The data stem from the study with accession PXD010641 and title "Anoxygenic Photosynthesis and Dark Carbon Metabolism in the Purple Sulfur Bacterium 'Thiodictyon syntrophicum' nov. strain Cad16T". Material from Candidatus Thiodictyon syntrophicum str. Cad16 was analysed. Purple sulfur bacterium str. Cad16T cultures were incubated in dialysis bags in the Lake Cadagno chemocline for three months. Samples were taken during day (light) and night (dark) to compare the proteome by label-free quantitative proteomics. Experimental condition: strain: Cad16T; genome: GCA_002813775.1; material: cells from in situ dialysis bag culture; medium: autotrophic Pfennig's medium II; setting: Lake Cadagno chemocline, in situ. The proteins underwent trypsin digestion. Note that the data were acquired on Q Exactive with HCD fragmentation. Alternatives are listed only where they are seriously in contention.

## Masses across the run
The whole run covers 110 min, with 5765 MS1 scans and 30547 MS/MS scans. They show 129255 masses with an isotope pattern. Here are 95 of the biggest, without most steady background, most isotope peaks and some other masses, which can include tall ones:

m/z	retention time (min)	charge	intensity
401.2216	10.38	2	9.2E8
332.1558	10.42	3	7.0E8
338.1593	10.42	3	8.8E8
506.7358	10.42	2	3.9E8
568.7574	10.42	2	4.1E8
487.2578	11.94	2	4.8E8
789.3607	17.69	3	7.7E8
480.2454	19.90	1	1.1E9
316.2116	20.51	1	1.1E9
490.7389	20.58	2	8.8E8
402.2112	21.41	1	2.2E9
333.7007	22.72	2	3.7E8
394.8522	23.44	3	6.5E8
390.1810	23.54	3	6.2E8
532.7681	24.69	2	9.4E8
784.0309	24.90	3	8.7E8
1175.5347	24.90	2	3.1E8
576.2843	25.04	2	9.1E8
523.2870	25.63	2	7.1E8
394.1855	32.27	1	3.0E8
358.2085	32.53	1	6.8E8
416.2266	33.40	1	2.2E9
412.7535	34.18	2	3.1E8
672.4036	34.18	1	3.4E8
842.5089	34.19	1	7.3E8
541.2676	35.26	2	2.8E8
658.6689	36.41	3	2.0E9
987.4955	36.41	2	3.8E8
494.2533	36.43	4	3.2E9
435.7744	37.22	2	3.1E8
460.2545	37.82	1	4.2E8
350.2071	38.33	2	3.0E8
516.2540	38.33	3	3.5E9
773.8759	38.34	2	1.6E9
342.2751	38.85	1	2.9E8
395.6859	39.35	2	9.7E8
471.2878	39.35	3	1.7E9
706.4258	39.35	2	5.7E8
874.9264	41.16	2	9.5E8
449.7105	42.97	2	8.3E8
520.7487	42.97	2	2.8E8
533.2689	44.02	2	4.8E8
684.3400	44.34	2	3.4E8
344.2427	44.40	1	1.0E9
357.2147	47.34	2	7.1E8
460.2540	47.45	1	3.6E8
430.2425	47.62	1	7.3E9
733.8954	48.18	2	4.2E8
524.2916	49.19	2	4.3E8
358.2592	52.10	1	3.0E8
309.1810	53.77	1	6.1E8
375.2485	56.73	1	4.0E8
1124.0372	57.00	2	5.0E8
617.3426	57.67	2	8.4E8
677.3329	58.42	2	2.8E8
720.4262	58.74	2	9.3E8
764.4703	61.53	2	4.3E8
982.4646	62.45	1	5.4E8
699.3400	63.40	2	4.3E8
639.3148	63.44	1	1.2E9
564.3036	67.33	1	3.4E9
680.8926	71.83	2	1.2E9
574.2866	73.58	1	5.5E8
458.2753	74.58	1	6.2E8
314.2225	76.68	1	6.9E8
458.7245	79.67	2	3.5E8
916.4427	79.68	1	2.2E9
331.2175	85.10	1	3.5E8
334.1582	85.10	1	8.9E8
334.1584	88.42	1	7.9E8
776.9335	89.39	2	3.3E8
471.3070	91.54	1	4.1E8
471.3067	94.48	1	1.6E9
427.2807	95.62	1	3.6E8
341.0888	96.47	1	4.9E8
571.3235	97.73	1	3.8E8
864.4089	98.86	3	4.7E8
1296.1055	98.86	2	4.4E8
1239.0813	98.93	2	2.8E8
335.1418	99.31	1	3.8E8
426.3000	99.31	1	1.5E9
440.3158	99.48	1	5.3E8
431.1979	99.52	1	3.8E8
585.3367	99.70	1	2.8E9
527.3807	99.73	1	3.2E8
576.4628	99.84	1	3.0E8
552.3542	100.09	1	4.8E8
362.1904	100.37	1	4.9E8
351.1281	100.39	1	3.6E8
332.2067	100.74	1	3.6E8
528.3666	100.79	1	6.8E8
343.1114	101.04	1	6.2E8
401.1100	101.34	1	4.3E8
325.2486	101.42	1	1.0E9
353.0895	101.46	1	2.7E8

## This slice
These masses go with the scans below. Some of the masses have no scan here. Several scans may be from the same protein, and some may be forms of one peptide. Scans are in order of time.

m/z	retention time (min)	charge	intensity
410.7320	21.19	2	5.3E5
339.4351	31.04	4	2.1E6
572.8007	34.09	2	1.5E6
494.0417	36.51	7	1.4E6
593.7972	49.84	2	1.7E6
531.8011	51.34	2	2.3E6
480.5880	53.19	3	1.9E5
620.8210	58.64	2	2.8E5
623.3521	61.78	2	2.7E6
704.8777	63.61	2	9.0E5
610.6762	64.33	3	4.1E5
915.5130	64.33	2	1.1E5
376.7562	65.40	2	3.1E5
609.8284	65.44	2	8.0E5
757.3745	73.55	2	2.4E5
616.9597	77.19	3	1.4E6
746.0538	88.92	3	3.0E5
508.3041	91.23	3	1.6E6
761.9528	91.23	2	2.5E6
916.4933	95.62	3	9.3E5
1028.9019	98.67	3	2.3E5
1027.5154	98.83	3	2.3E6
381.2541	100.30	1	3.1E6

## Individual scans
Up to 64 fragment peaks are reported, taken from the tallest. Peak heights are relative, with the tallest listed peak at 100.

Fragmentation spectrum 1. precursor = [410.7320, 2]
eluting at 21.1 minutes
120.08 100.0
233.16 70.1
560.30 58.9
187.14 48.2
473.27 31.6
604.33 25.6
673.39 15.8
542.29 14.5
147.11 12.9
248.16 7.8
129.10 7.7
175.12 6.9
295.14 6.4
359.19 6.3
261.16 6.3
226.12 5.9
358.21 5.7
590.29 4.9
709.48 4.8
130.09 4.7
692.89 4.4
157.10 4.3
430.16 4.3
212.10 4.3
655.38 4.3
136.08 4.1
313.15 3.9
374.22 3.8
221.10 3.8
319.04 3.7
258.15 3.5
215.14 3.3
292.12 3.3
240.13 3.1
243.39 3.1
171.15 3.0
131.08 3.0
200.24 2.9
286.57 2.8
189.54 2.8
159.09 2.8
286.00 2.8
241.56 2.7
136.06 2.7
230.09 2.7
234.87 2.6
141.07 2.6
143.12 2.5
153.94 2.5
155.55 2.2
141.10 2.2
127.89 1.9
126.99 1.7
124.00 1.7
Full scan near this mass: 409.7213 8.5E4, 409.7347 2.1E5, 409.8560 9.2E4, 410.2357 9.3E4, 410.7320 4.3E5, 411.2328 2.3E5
Proposed sequence: FLSPQTK, confident
Protein: LysR family transcriptional regulator (THSYN_07920, A0A2K8U5M9, Candidatus Thiodictyon)
Assignments:
- 147.11: y1
- 248.16: y2
- 473.27: y4
- 560.30: y5
- 673.39: y6
- 261.16: b2
- 129.10: y1-H2O
- 130.09: y1-NH3
- 358.21: y3-H2O
- 359.19: y3-NH3
- 542.29: y5-H2O
- 655.38: y6-H2O
- 233.16: a2
- 226.12: int PQ
- 295.14: int SPQ-H2O
- 313.15: int SPQ
- 120.08: F immonium

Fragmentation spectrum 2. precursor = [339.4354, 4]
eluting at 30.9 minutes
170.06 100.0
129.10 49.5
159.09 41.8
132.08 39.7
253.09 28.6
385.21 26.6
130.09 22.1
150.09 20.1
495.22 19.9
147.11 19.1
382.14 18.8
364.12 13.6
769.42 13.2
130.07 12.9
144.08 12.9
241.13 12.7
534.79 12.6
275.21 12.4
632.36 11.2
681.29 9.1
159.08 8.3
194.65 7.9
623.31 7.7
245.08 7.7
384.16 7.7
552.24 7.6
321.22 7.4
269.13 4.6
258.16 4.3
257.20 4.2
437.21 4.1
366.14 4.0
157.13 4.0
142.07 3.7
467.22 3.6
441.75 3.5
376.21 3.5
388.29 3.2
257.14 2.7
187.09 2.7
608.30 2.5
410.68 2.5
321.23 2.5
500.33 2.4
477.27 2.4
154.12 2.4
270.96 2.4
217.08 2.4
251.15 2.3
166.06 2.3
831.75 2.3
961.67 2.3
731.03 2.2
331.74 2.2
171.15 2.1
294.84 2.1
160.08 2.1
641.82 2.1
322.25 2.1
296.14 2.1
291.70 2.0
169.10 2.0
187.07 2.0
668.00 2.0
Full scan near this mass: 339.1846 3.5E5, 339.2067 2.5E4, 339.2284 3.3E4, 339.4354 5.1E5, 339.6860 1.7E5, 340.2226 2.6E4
Proposed sequence: not identified

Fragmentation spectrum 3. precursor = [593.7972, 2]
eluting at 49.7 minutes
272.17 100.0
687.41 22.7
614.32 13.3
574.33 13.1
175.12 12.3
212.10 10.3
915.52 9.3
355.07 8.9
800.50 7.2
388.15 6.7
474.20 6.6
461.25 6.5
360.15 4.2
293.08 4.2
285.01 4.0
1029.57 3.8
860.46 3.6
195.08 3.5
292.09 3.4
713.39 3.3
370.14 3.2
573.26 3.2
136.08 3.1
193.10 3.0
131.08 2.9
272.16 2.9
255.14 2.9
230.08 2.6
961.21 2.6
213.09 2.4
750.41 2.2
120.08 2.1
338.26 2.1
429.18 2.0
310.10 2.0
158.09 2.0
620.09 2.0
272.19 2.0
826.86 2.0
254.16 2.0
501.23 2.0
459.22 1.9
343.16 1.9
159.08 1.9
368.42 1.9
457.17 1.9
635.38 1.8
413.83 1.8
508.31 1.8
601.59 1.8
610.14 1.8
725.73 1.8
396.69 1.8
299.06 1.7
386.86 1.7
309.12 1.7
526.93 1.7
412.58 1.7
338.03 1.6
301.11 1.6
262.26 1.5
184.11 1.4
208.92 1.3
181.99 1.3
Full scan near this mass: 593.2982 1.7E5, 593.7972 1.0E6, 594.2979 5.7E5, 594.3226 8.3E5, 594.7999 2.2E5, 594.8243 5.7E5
Proposed sequence: NPDFVLNDPR, confident
Protein: 3-isopropylmalate dehydratase small subunit (leuD, A0A2K8U727, Candidatus Thiodictyon)
Assignments:
- 175.12: y1
- 272.17: y2
- 614.32: y5
- 713.39: y6
- 860.46: y7
- 212.10: b2
- 474.20: b4
- 573.26: b5
- 158.09: y1-NH3
- 254.16: y2-H2O
- 255.14: y2-NH3
- 195.08: b2-NH3
- 309.12: b3-H2O
- 310.10: b3-NH3
- 457.17: b4-NH3
- 184.11: a2
- 213.09: int PD
- 230.08: int ND
- 343.16: int LND
- 360.15: int PDF
- 459.22: int PDFV
- 120.08: F immonium
Looks chimeric with: SANDILLNATR (2+), giving b2 159.08, b4 388.15, y4 461.25, y5 574.33, y6 687.41, y7 800.50, y8 915.52, y9 1029.57

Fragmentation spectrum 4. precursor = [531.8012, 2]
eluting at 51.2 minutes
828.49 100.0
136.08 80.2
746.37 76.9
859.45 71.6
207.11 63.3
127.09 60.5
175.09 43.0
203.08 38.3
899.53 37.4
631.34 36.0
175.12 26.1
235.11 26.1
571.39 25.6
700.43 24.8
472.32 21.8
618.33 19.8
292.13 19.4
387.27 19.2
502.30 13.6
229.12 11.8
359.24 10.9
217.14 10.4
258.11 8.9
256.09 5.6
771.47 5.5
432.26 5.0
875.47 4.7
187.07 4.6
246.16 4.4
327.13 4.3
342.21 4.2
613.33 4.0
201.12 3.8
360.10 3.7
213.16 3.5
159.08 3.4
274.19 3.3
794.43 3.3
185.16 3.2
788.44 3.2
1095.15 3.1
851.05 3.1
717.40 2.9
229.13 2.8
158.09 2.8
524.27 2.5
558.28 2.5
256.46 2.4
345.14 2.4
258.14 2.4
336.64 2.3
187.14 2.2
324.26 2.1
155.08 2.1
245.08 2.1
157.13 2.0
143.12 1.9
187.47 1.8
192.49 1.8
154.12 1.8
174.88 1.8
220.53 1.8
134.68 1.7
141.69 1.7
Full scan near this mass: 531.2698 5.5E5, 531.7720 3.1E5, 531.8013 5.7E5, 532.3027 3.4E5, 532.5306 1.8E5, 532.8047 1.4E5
Proposed sequence: YAGAEVLLAR, confident
Protein: 3-isopropylmalate dehydratase small subunit (leuD, A0A2K8U727, Candidatus Thiodictyon)
Assignments:
- 175.12: y1
- 246.16: y2
- 359.24: y3
- 472.32: y4
- 571.39: y5
- 700.43: y6
- 771.47: y7
- 828.49: y8
- 899.53: y9
- 235.11: b2
- 292.13: b3
- 158.09: y1-NH3
- 229.13: y2-NH3
- 342.21: y3-NH3
- 207.11: a2
- 185.16: int VL-CO
- 201.12: int EV-CO
- 213.16: int VL
- 229.12: int EV
- 258.11: int GAE
- 136.08: Y immonium
Looks chimeric with: AMIDEDLVR (2+), giving b2 203.08, y2 274.19, y3 387.27, y4 502.30, y5 631.34, y6 746.37, y7 859.45

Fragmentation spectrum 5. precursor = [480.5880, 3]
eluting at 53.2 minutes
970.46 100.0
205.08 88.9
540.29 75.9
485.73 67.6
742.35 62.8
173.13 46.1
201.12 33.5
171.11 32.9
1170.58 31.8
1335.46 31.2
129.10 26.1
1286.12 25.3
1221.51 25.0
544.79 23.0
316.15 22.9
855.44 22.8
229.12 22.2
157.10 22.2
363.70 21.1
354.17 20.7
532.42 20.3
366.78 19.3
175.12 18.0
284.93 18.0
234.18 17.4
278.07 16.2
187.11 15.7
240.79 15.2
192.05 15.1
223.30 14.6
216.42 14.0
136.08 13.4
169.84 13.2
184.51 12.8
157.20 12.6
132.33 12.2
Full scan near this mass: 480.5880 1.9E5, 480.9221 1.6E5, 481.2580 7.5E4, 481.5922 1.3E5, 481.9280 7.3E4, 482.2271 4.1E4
Proposed sequence: LGVSIDLSDHVER, confident
Protein: Electron transporter RnfB (THSYN_26760, A0A2K8UHE0, Candidatus Thiodictyon)
Assignments:
- 175.12: y1
- 540.29: y4
- 742.35: y6
- 855.44: y7
- 970.46: y8
- 485.73: y8^2
- 1170.58: y10
- 171.11: b2
- 316.15: int SID

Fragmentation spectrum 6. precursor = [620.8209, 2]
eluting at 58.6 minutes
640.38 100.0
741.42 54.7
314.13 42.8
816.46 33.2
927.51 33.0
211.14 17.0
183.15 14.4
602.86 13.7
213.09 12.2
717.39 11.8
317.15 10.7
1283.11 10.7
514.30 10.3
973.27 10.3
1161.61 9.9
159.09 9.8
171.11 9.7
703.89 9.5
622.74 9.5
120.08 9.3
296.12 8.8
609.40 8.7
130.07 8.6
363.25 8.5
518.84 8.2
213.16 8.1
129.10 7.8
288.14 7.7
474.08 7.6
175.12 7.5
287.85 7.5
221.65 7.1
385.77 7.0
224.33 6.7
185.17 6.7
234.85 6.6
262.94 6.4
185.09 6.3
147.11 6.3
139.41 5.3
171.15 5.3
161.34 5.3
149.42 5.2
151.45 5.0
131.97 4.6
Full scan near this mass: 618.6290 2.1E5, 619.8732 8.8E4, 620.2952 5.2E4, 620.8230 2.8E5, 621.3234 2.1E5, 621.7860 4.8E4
Proposed sequence: DPTWTPPASIR, confident
Protein: L,D-TPase catalytic domain-containing protein (THSYN_27745, A0A2K8UFM6, Candidatus Thiodictyon)
Assignments:
- 175.12: y1
- 640.38: y6
- 741.42: y7
- 927.51: y8
- 213.09: b2
- 314.13: b3
- 296.12: b3-H2O
- 185.09: a2
- 288.14: int TW
- 159.09: W immonium

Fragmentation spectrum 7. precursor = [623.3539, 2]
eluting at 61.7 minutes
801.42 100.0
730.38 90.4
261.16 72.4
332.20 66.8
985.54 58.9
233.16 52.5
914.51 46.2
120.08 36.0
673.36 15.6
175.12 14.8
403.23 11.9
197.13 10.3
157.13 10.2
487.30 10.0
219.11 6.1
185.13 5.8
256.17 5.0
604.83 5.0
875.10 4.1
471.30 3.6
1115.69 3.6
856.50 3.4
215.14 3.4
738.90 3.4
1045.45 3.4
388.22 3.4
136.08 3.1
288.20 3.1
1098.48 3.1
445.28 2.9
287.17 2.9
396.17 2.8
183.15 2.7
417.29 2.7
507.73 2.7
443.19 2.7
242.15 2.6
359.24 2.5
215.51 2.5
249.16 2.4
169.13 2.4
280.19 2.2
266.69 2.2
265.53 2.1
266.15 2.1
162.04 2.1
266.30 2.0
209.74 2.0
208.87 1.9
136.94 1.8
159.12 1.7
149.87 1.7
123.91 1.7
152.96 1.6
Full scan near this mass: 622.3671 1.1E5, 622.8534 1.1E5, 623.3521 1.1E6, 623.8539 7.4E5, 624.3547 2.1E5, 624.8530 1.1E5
Proposed sequence: LFALAGGEQALR, confident
Protein: 3-isopropylmalate dehydratase small subunit (leuD, A0A2K8U727, Candidatus Thiodictyon)
Assignments:
- 175.12: y1
- 288.20: y2
- 359.24: y3
- 487.30: y4
- 673.36: y6
- 730.38: y7
- 801.42: y8
- 914.51: y9
- 985.54: y10
- 261.16: b2
- 332.20: b3
- 445.28: b4
- 233.16: a2
- 417.29: a4
- 157.13: int AL-CO
- 185.13: int AL
- 219.11: int FA
- 242.15: int LAG
- 256.17: int ALA
- 403.23: int FALA
- 120.08: F immonium

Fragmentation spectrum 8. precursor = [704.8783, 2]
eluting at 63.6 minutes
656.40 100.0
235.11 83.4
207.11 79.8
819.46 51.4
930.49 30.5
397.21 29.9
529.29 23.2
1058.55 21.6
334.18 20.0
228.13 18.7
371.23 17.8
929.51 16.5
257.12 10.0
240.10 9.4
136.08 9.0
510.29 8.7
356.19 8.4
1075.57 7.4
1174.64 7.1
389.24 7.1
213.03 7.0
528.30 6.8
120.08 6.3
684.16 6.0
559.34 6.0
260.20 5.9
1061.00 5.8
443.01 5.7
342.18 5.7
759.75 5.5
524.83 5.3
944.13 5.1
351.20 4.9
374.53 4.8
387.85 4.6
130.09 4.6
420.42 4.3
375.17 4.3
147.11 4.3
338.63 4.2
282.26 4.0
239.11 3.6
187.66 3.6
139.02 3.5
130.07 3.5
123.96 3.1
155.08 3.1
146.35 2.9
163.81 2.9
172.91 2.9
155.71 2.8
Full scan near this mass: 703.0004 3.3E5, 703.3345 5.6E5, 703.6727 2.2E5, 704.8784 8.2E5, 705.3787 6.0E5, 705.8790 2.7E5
Proposed sequence: SFVQQYPGIELK, confident
Protein: LysR family transcriptional regulator (THSYN_07920, A0A2K8U5M9, Candidatus Thiodictyon)
Assignments:
- 147.11: y1
- 260.20: y2
- 389.24: y3
- 559.34: y5
- 656.40: y6
- 819.46: y7
- 1075.57: y9
- 1174.64: y10
- 235.11: b2
- 334.18: b3
- 130.09: y1-NH3
- 371.23: y3-H2O
- 929.51: y8-H2O
- 930.49: y8-NH3
- 1058.55: y9-NH3
- 529.29: y9-H2O^2
- 207.11: a2
- 155.08: int PG
- 228.13: int VQ
- 257.12: int QQ
- 356.19: int VQQ
- 397.21: int PGIE
- 510.29: int PGIEL
- 120.08: F immonium
- 136.08: Y immonium

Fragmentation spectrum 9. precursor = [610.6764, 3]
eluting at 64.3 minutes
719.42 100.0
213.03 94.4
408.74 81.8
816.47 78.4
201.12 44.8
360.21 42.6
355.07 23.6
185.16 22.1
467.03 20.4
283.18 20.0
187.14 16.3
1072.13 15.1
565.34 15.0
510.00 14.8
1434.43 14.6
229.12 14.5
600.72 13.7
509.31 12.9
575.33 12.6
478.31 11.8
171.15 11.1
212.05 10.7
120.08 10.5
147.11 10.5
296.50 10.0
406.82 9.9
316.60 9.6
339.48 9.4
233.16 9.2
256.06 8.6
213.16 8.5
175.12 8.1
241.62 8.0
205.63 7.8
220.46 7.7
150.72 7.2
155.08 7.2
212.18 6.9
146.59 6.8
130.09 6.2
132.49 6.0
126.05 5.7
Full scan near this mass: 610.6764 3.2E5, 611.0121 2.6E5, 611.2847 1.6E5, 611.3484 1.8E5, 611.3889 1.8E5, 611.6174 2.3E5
Proposed sequence: VITTDTLAGAAPPGPPVPR, probable
Protein: Sugar ABC transporter substrate-binding protein (THSYN_16730, A0A2K8UA15, Candidatus Thiodictyon)
Assignments:
- 175.12: y1
- 565.34: y5
- 283.18: y5^2
- 719.42: y7
- 360.21: y7^2
- 816.47: y8
- 408.74: y8^2
- 213.16: b2
- 185.16: a2
- 155.08: int PG

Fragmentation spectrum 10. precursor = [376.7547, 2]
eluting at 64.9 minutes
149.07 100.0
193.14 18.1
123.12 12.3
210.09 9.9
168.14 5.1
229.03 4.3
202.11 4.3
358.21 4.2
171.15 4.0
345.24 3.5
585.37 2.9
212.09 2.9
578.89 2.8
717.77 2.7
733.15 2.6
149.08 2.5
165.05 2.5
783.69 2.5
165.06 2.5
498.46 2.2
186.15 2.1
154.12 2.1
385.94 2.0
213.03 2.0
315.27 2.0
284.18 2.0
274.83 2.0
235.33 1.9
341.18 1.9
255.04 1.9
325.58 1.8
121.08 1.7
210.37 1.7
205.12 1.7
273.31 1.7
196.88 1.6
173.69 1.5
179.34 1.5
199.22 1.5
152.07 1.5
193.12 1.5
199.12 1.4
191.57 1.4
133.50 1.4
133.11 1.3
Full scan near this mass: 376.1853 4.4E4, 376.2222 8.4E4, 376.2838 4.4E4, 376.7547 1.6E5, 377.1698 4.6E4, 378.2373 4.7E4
Proposed sequence: no reliable match

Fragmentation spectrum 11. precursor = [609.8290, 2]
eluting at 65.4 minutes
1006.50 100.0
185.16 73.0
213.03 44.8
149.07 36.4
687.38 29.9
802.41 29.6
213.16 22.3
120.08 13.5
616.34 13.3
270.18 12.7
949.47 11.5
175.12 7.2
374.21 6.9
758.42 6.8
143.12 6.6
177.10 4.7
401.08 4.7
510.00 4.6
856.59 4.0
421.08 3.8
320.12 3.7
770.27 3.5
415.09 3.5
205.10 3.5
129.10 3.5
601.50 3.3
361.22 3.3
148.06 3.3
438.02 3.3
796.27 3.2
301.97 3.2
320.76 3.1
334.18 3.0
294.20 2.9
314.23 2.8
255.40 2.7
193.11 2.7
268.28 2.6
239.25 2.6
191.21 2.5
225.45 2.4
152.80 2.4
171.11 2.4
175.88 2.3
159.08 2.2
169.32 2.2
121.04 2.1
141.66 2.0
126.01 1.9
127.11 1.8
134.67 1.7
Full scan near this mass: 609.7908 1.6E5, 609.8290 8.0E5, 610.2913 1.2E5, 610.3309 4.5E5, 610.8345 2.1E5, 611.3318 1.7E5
Proposed sequence: VIGFDALEQAR, confident
Protein: Sugar ABC transporter substrate-binding protein (THSYN_16730, A0A2K8UA15, Candidatus Thiodictyon)
Assignments:
- 175.12: y1
- 374.21: y3
- 616.34: y5
- 687.38: y6
- 802.41: y7
- 949.47: y8
- 1006.50: y9
- 213.16: b2
- 270.18: b3
- 185.16: a2
- 143.12: int IG-CO
- 171.11: int IG
- 177.10: int GF-CO
- 205.10: int GF
- 320.12: int GFD
- 120.08: F immonium

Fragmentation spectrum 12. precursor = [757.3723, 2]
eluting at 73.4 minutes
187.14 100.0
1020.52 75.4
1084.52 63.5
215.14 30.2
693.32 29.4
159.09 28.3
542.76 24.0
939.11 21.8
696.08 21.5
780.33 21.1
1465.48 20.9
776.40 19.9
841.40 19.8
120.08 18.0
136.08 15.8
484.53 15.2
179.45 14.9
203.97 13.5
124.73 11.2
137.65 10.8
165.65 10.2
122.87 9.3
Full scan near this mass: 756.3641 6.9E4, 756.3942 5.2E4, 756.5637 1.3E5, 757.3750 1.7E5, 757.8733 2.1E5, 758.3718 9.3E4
Proposed sequence: TLTNPFFIEM[Oxidation]ER, likely
Protein: Sugar ABC transporter substrate-binding protein (THSYN_16730, A0A2K8UA15, Candidatus Thiodictyon), if the peptide is right
Assignments:
- 693.32: y5
- 1084.52: y8
- 542.76: y8^2
- 215.14: b2
- 1020.52: y8-CH4SO
- 187.14: a2
- 120.08: F immonium

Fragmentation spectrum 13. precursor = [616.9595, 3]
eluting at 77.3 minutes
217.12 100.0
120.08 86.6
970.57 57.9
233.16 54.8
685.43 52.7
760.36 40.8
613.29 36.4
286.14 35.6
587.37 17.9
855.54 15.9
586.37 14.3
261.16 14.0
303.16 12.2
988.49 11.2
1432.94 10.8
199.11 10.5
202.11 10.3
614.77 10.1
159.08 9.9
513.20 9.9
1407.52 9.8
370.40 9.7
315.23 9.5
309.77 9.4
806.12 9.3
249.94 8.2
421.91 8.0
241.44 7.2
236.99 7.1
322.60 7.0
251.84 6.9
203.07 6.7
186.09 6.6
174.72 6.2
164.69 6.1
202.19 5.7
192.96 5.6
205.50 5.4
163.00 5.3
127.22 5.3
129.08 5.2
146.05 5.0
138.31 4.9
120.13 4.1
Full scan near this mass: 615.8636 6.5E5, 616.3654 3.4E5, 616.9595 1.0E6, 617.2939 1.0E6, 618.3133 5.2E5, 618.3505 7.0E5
Proposed sequence: no confident match

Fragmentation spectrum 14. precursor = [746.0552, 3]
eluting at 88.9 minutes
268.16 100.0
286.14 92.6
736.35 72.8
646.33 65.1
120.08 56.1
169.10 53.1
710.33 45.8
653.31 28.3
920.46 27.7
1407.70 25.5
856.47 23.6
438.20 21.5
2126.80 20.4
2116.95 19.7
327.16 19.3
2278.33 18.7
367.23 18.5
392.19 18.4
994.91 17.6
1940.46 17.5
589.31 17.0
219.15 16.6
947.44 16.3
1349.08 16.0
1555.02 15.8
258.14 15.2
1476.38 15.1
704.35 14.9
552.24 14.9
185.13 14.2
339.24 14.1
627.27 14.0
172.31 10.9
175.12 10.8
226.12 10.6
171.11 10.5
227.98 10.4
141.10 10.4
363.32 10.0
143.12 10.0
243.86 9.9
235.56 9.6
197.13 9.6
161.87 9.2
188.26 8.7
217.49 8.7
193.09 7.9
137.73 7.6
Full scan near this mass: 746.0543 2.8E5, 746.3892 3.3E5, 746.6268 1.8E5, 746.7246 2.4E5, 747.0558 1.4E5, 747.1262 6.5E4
Proposed sequence: GDILPAVVPAGPDNPLGPYAM[Oxidation]R, probable
Protein: L,D-TPase catalytic domain-containing protein (THSYN_27745, A0A2K8UFM6, Candidatus Thiodictyon)
Assignments:
- 175.12: y1
- 653.31: y5
- 327.16: y5^2
- 710.33: y6
- 920.46: y8
- 736.35: y14^2
- 286.14: b3
- 589.31: y5-CH4SO
- 646.33: y6-CH4SO
- 856.47: y8-CH4SO
- 1407.70: y14-CH4SO
- 704.35: y14-CH4SO^2
- 258.14: a3
- 226.12: int PAG
- 268.16: int PAV
- 367.23: int PAVV
- 438.20: int PAGPD
- 552.24: int PAGPDN

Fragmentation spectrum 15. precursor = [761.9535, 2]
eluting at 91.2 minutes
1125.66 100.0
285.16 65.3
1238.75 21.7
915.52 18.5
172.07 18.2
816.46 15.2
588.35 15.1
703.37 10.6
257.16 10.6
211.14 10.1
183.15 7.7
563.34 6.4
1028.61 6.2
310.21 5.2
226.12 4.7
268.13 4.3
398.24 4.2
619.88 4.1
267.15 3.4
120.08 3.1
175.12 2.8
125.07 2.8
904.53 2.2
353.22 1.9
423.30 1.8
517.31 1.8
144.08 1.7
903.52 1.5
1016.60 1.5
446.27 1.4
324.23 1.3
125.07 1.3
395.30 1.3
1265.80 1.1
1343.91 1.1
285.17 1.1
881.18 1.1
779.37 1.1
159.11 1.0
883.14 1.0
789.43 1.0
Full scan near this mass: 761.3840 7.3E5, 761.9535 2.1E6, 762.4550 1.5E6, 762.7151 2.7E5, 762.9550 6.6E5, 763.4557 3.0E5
Proposed sequence: NGILPIVLDAATVAR, confident
Protein: 3-isopropylmalate dehydratase small subunit (leuD, A0A2K8U727, Candidatus Thiodictyon)
Assignments:
- 175.12: y1
- 446.27: y4
- 517.31: y5
- 588.35: y6
- 703.37: y7
- 816.46: y8
- 915.52: y9
- 1028.61: y10
- 1125.66: y11
- 563.34: y11^2
- 1238.75: y12
- 619.88: y12^2
- 172.07: b2
- 285.16: b3
- 398.24: b4
- 267.15: b3-H2O
- 268.13: b3-NH3
- 144.08: a2
- 257.16: a3
- 183.15: int LP-CO
- 211.14: int LP
- 310.21: int PIV
- 324.23: int ILP
- 423.30: int LPIV

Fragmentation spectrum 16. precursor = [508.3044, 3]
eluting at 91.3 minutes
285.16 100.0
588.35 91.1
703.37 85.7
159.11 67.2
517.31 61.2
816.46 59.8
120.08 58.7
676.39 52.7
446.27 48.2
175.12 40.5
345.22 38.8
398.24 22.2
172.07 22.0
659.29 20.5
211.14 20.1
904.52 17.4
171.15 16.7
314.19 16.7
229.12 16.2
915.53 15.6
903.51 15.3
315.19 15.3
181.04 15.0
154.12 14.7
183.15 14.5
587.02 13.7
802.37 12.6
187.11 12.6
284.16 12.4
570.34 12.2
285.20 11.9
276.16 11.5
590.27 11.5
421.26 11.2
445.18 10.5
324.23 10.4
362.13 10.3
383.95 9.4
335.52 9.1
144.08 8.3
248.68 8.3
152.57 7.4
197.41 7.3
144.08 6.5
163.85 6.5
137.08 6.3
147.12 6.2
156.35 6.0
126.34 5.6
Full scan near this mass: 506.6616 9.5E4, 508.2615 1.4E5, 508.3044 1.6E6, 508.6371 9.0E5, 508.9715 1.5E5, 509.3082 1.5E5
Same neutral mass as scan 15, at another charge and at about the same time. Shared peaks include that scan's b4, y1, y4, y5, y6, y7, y8 and y9.
Proposed sequence: NGILPIVLDAATVAR, confident
Protein: 3-isopropylmalate dehydratase small subunit (leuD, A0A2K8U727, Candidatus Thiodictyon)
Assignments:
- 175.12: y1
- 345.22: y3
- 446.27: y4
- 517.31: y5
- 588.35: y6
- 703.37: y7
- 816.46: y8
- 915.53: y9
- 172.07: b2
- 285.16: b3
- 398.24: b4
- 570.34: y6-H2O
- 144.08: a2
- 183.15: int LP-CO
- 211.14: int LP
- 229.12: int LD
- 324.23: int ILP

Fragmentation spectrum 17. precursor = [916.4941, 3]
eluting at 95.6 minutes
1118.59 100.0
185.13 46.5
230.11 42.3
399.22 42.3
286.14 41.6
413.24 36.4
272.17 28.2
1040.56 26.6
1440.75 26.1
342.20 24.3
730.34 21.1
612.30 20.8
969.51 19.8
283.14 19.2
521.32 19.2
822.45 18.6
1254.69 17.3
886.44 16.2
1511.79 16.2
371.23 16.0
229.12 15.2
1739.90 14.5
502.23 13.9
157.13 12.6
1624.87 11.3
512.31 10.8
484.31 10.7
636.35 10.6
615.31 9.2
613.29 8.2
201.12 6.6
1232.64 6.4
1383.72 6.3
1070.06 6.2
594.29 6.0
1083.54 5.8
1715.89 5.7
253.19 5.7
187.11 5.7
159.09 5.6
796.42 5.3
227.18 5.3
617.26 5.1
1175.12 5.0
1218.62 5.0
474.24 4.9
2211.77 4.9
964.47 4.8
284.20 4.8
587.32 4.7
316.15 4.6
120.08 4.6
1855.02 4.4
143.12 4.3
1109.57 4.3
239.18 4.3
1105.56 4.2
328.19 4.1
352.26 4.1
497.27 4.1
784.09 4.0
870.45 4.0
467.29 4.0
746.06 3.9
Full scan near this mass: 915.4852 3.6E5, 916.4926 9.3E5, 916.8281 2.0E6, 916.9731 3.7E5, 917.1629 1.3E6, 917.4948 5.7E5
Proposed sequence: IAVDLPGQTLDLAGETIAFSVDAFRK, confident
Protein: 3-isopropylmalate dehydratase small subunit (leuD, A0A2K8U727, Candidatus Thiodictyon)
Assignments:
- 521.32: y4
- 636.35: y5
- 822.45: y7
- 969.51: y8
- 1040.56: y9
- 1254.69: y11
- 1383.72: y12
- 1440.75: y13
- 1511.79: y14
- 1624.87: y15
- 1739.90: y16
- 870.45: y16^2
- 1070.06: y20^2
- 1118.59: y21^2
- 1175.12: y22^2
- 1232.64: y23^2
- 185.13: b2
- 284.20: b3
- 399.22: b4
- 512.31: b5
- 1109.57: y21-H2O^2
- 157.13: a2
- 371.23: a4
- 484.31: a5
- 187.11: int SV
- 201.12: int DL-CO
- 229.12: int DL
- 230.11: int QT
- 283.14: int PGQ
- 286.14: int AVD
- 328.19: int VDL
- 342.20: int LDL
- 413.24: int LDLA
- 497.27: int PGQTL
- 612.30: int PGQTLD
- 120.08: F immonium

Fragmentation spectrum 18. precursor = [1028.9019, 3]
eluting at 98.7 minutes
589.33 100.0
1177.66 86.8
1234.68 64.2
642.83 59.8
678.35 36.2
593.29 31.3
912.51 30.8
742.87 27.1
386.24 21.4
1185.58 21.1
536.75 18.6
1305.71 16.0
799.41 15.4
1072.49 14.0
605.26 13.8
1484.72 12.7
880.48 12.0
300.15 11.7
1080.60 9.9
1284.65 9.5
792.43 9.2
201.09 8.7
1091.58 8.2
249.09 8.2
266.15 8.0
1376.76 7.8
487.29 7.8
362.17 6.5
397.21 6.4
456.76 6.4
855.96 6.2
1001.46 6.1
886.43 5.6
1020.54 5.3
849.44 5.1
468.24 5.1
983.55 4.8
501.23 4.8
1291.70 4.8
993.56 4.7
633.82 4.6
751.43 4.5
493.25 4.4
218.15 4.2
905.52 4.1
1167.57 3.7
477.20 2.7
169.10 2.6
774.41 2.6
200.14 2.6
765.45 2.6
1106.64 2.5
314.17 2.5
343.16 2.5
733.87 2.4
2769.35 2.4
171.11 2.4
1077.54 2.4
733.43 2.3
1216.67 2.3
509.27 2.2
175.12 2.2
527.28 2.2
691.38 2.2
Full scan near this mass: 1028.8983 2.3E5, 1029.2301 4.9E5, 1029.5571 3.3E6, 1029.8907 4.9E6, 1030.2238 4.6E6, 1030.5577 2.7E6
Proposed sequence: LGAPLEAIAAQGINLM[Oxidation]TLSLADTAQFGILR, likely
Protein: Amino acid-binding protein (THSYN_10240, A0A2K8U6T4, Candidatus Thiodictyon), if the peptide is right
Assignments:
- 175.12: y1
- 733.43: y6
- 905.52: y8
- 1020.54: y9
- 1091.58: y10
- 1291.70: y12
- 171.11: b2
- 765.45: b8

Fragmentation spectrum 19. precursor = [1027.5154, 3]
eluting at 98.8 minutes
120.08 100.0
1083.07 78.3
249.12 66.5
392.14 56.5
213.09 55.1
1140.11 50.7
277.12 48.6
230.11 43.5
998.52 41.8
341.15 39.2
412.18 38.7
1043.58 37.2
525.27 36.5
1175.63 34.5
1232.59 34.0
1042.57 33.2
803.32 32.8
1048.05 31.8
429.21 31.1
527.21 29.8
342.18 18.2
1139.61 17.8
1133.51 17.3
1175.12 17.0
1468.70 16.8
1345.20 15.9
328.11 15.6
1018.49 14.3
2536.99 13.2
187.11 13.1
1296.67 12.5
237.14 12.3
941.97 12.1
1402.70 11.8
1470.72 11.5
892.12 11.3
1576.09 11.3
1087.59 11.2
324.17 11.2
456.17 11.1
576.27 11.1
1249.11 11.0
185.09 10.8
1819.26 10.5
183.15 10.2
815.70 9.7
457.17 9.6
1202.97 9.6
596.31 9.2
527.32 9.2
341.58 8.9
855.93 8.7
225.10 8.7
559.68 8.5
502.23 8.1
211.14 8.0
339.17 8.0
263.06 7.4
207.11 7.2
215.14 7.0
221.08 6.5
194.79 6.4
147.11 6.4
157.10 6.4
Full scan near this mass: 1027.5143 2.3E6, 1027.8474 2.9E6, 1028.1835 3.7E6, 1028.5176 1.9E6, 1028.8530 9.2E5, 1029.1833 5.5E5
Proposed sequence: FEDPDQAIAVLTAAGLHVVDAEELFSHVS, probable
Protein: Amino acid-binding protein (THSYN_10240, A0A2K8U6T4, Candidatus Thiodictyon)
Assignments:
- 342.18: y3
- 429.21: y4
- 576.27: y5
- 1018.49: y9
- 1133.51: y10
- 1232.59: y11
- 1468.70: y13
- 1083.07: y21^2
- 1139.61: y22^2
- 1175.12: y23^2
- 1296.67: y25^2
- 1345.20: y26^2
- 1402.70: y27^2
- 277.12: b2
- 392.14: b3
- 803.32: b7
- 187.11: y2-H2O
- 324.17: y3-H2O
- 249.12: a2
- 185.09: int DP-CO
- 213.09: int DP
- 215.14: int LT
- 225.10: int SH
- 237.14: int HV
- 328.11: int DPD
- 341.15: int PDQ
- 412.18: int PDQA
- 456.17: int DPDQ
- 525.27: int PDQAI
- 596.31: int PDQAIA
- 120.08: F immonium
- 1175.63: y23^2 M+1

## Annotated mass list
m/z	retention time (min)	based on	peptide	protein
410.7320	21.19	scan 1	FLSPQTK	LysR family transcriptional regulator (A0A2K8U5M9)
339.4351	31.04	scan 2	unlabelled	-
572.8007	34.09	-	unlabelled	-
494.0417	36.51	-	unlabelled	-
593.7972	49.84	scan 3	NPDFVLNDPR	leuD
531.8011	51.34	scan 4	YAGAEVLLAR	leuD
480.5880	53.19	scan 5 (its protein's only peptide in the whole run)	LGVSIDLSDHVER	Electron transporter RnfB (A0A2K8UHE0) (rests on one peptide)
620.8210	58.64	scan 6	DPTWTPPASIR	L,D-TPase catalytic domain-containing protein (A0A2K8UFM6)
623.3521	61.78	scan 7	LFALAGGEQALR	leuD
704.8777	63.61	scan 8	SFVQQYPGIELK	LysR family transcriptional regulator (A0A2K8U5M9)
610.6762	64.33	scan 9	VITTDTLAGAAPPGPPVPR	Sugar ABC transporter substrate-binding protein (A0A2K8UA15)
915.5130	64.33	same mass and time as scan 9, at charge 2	VITTDTLAGAAPPGPPVPR	Sugar ABC transporter substrate-binding protein (A0A2K8UA15)
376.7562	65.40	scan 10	unlabelled	-
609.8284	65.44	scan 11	VIGFDALEQAR	Sugar ABC transporter substrate-binding protein (A0A2K8UA15)
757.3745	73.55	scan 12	TLTNPFFIEM[Oxidation]ER (uncertain)	Sugar ABC transporter substrate-binding protein (A0A2K8UA15), if the peptide is right
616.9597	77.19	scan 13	unlabelled	-
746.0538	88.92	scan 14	GDILPAVVPAGPDNPLGPYAM[Oxidation]R	L,D-TPase catalytic domain-containing protein (A0A2K8UFM6)
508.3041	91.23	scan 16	NGILPIVLDAATVAR	leuD
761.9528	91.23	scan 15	NGILPIVLDAATVAR	leuD
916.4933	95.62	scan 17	IAVDLPGQTLDLAGETIAFSVDAFRK	leuD
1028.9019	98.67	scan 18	LGAPLEAIAAQGINLM[Oxidation]TLSLADTAQFGILR (uncertain)	Amino acid-binding protein (A0A2K8U6T4), if the peptide is right
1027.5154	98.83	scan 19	FEDPDQAIAVLTAAGLHVVDAEELFSHVS	Amino acid-binding protein (A0A2K8U6T4)
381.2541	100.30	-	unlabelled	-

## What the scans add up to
- Scans 1 and 8: 2 peptides of LysR family transcriptional regulator (THSYN_07920, A0A2K8U5M9, Candidatus Thiodictyon). These scans cover residues 124-135 and 286-292 of its 326 residues.
- Scans 3, 4, 7, 15, 16 and 17: 5 peptides of 3-isopropylmalate dehydratase small subunit (leuD, A0A2K8U727, Candidatus Thiodictyon). These scans cover residues 64-83 and 123-175 of its 210 residues.
- Scans 6 and 14: 2 peptides of L,D-TPase catalytic domain-containing protein (THSYN_27745, A0A2K8UFM6, Candidatus Thiodictyon). These scans cover residues 162-172 and 179-200 of its 328 residues.
- Scans 9 and 11: 2 peptides of Sugar ABC transporter substrate-binding protein (THSYN_16730, A0A2K8UA15, Candidatus Thiodictyon). These scans cover residues 271-281 and 327-345 of its 357 residues. Scan 12 may belong here too.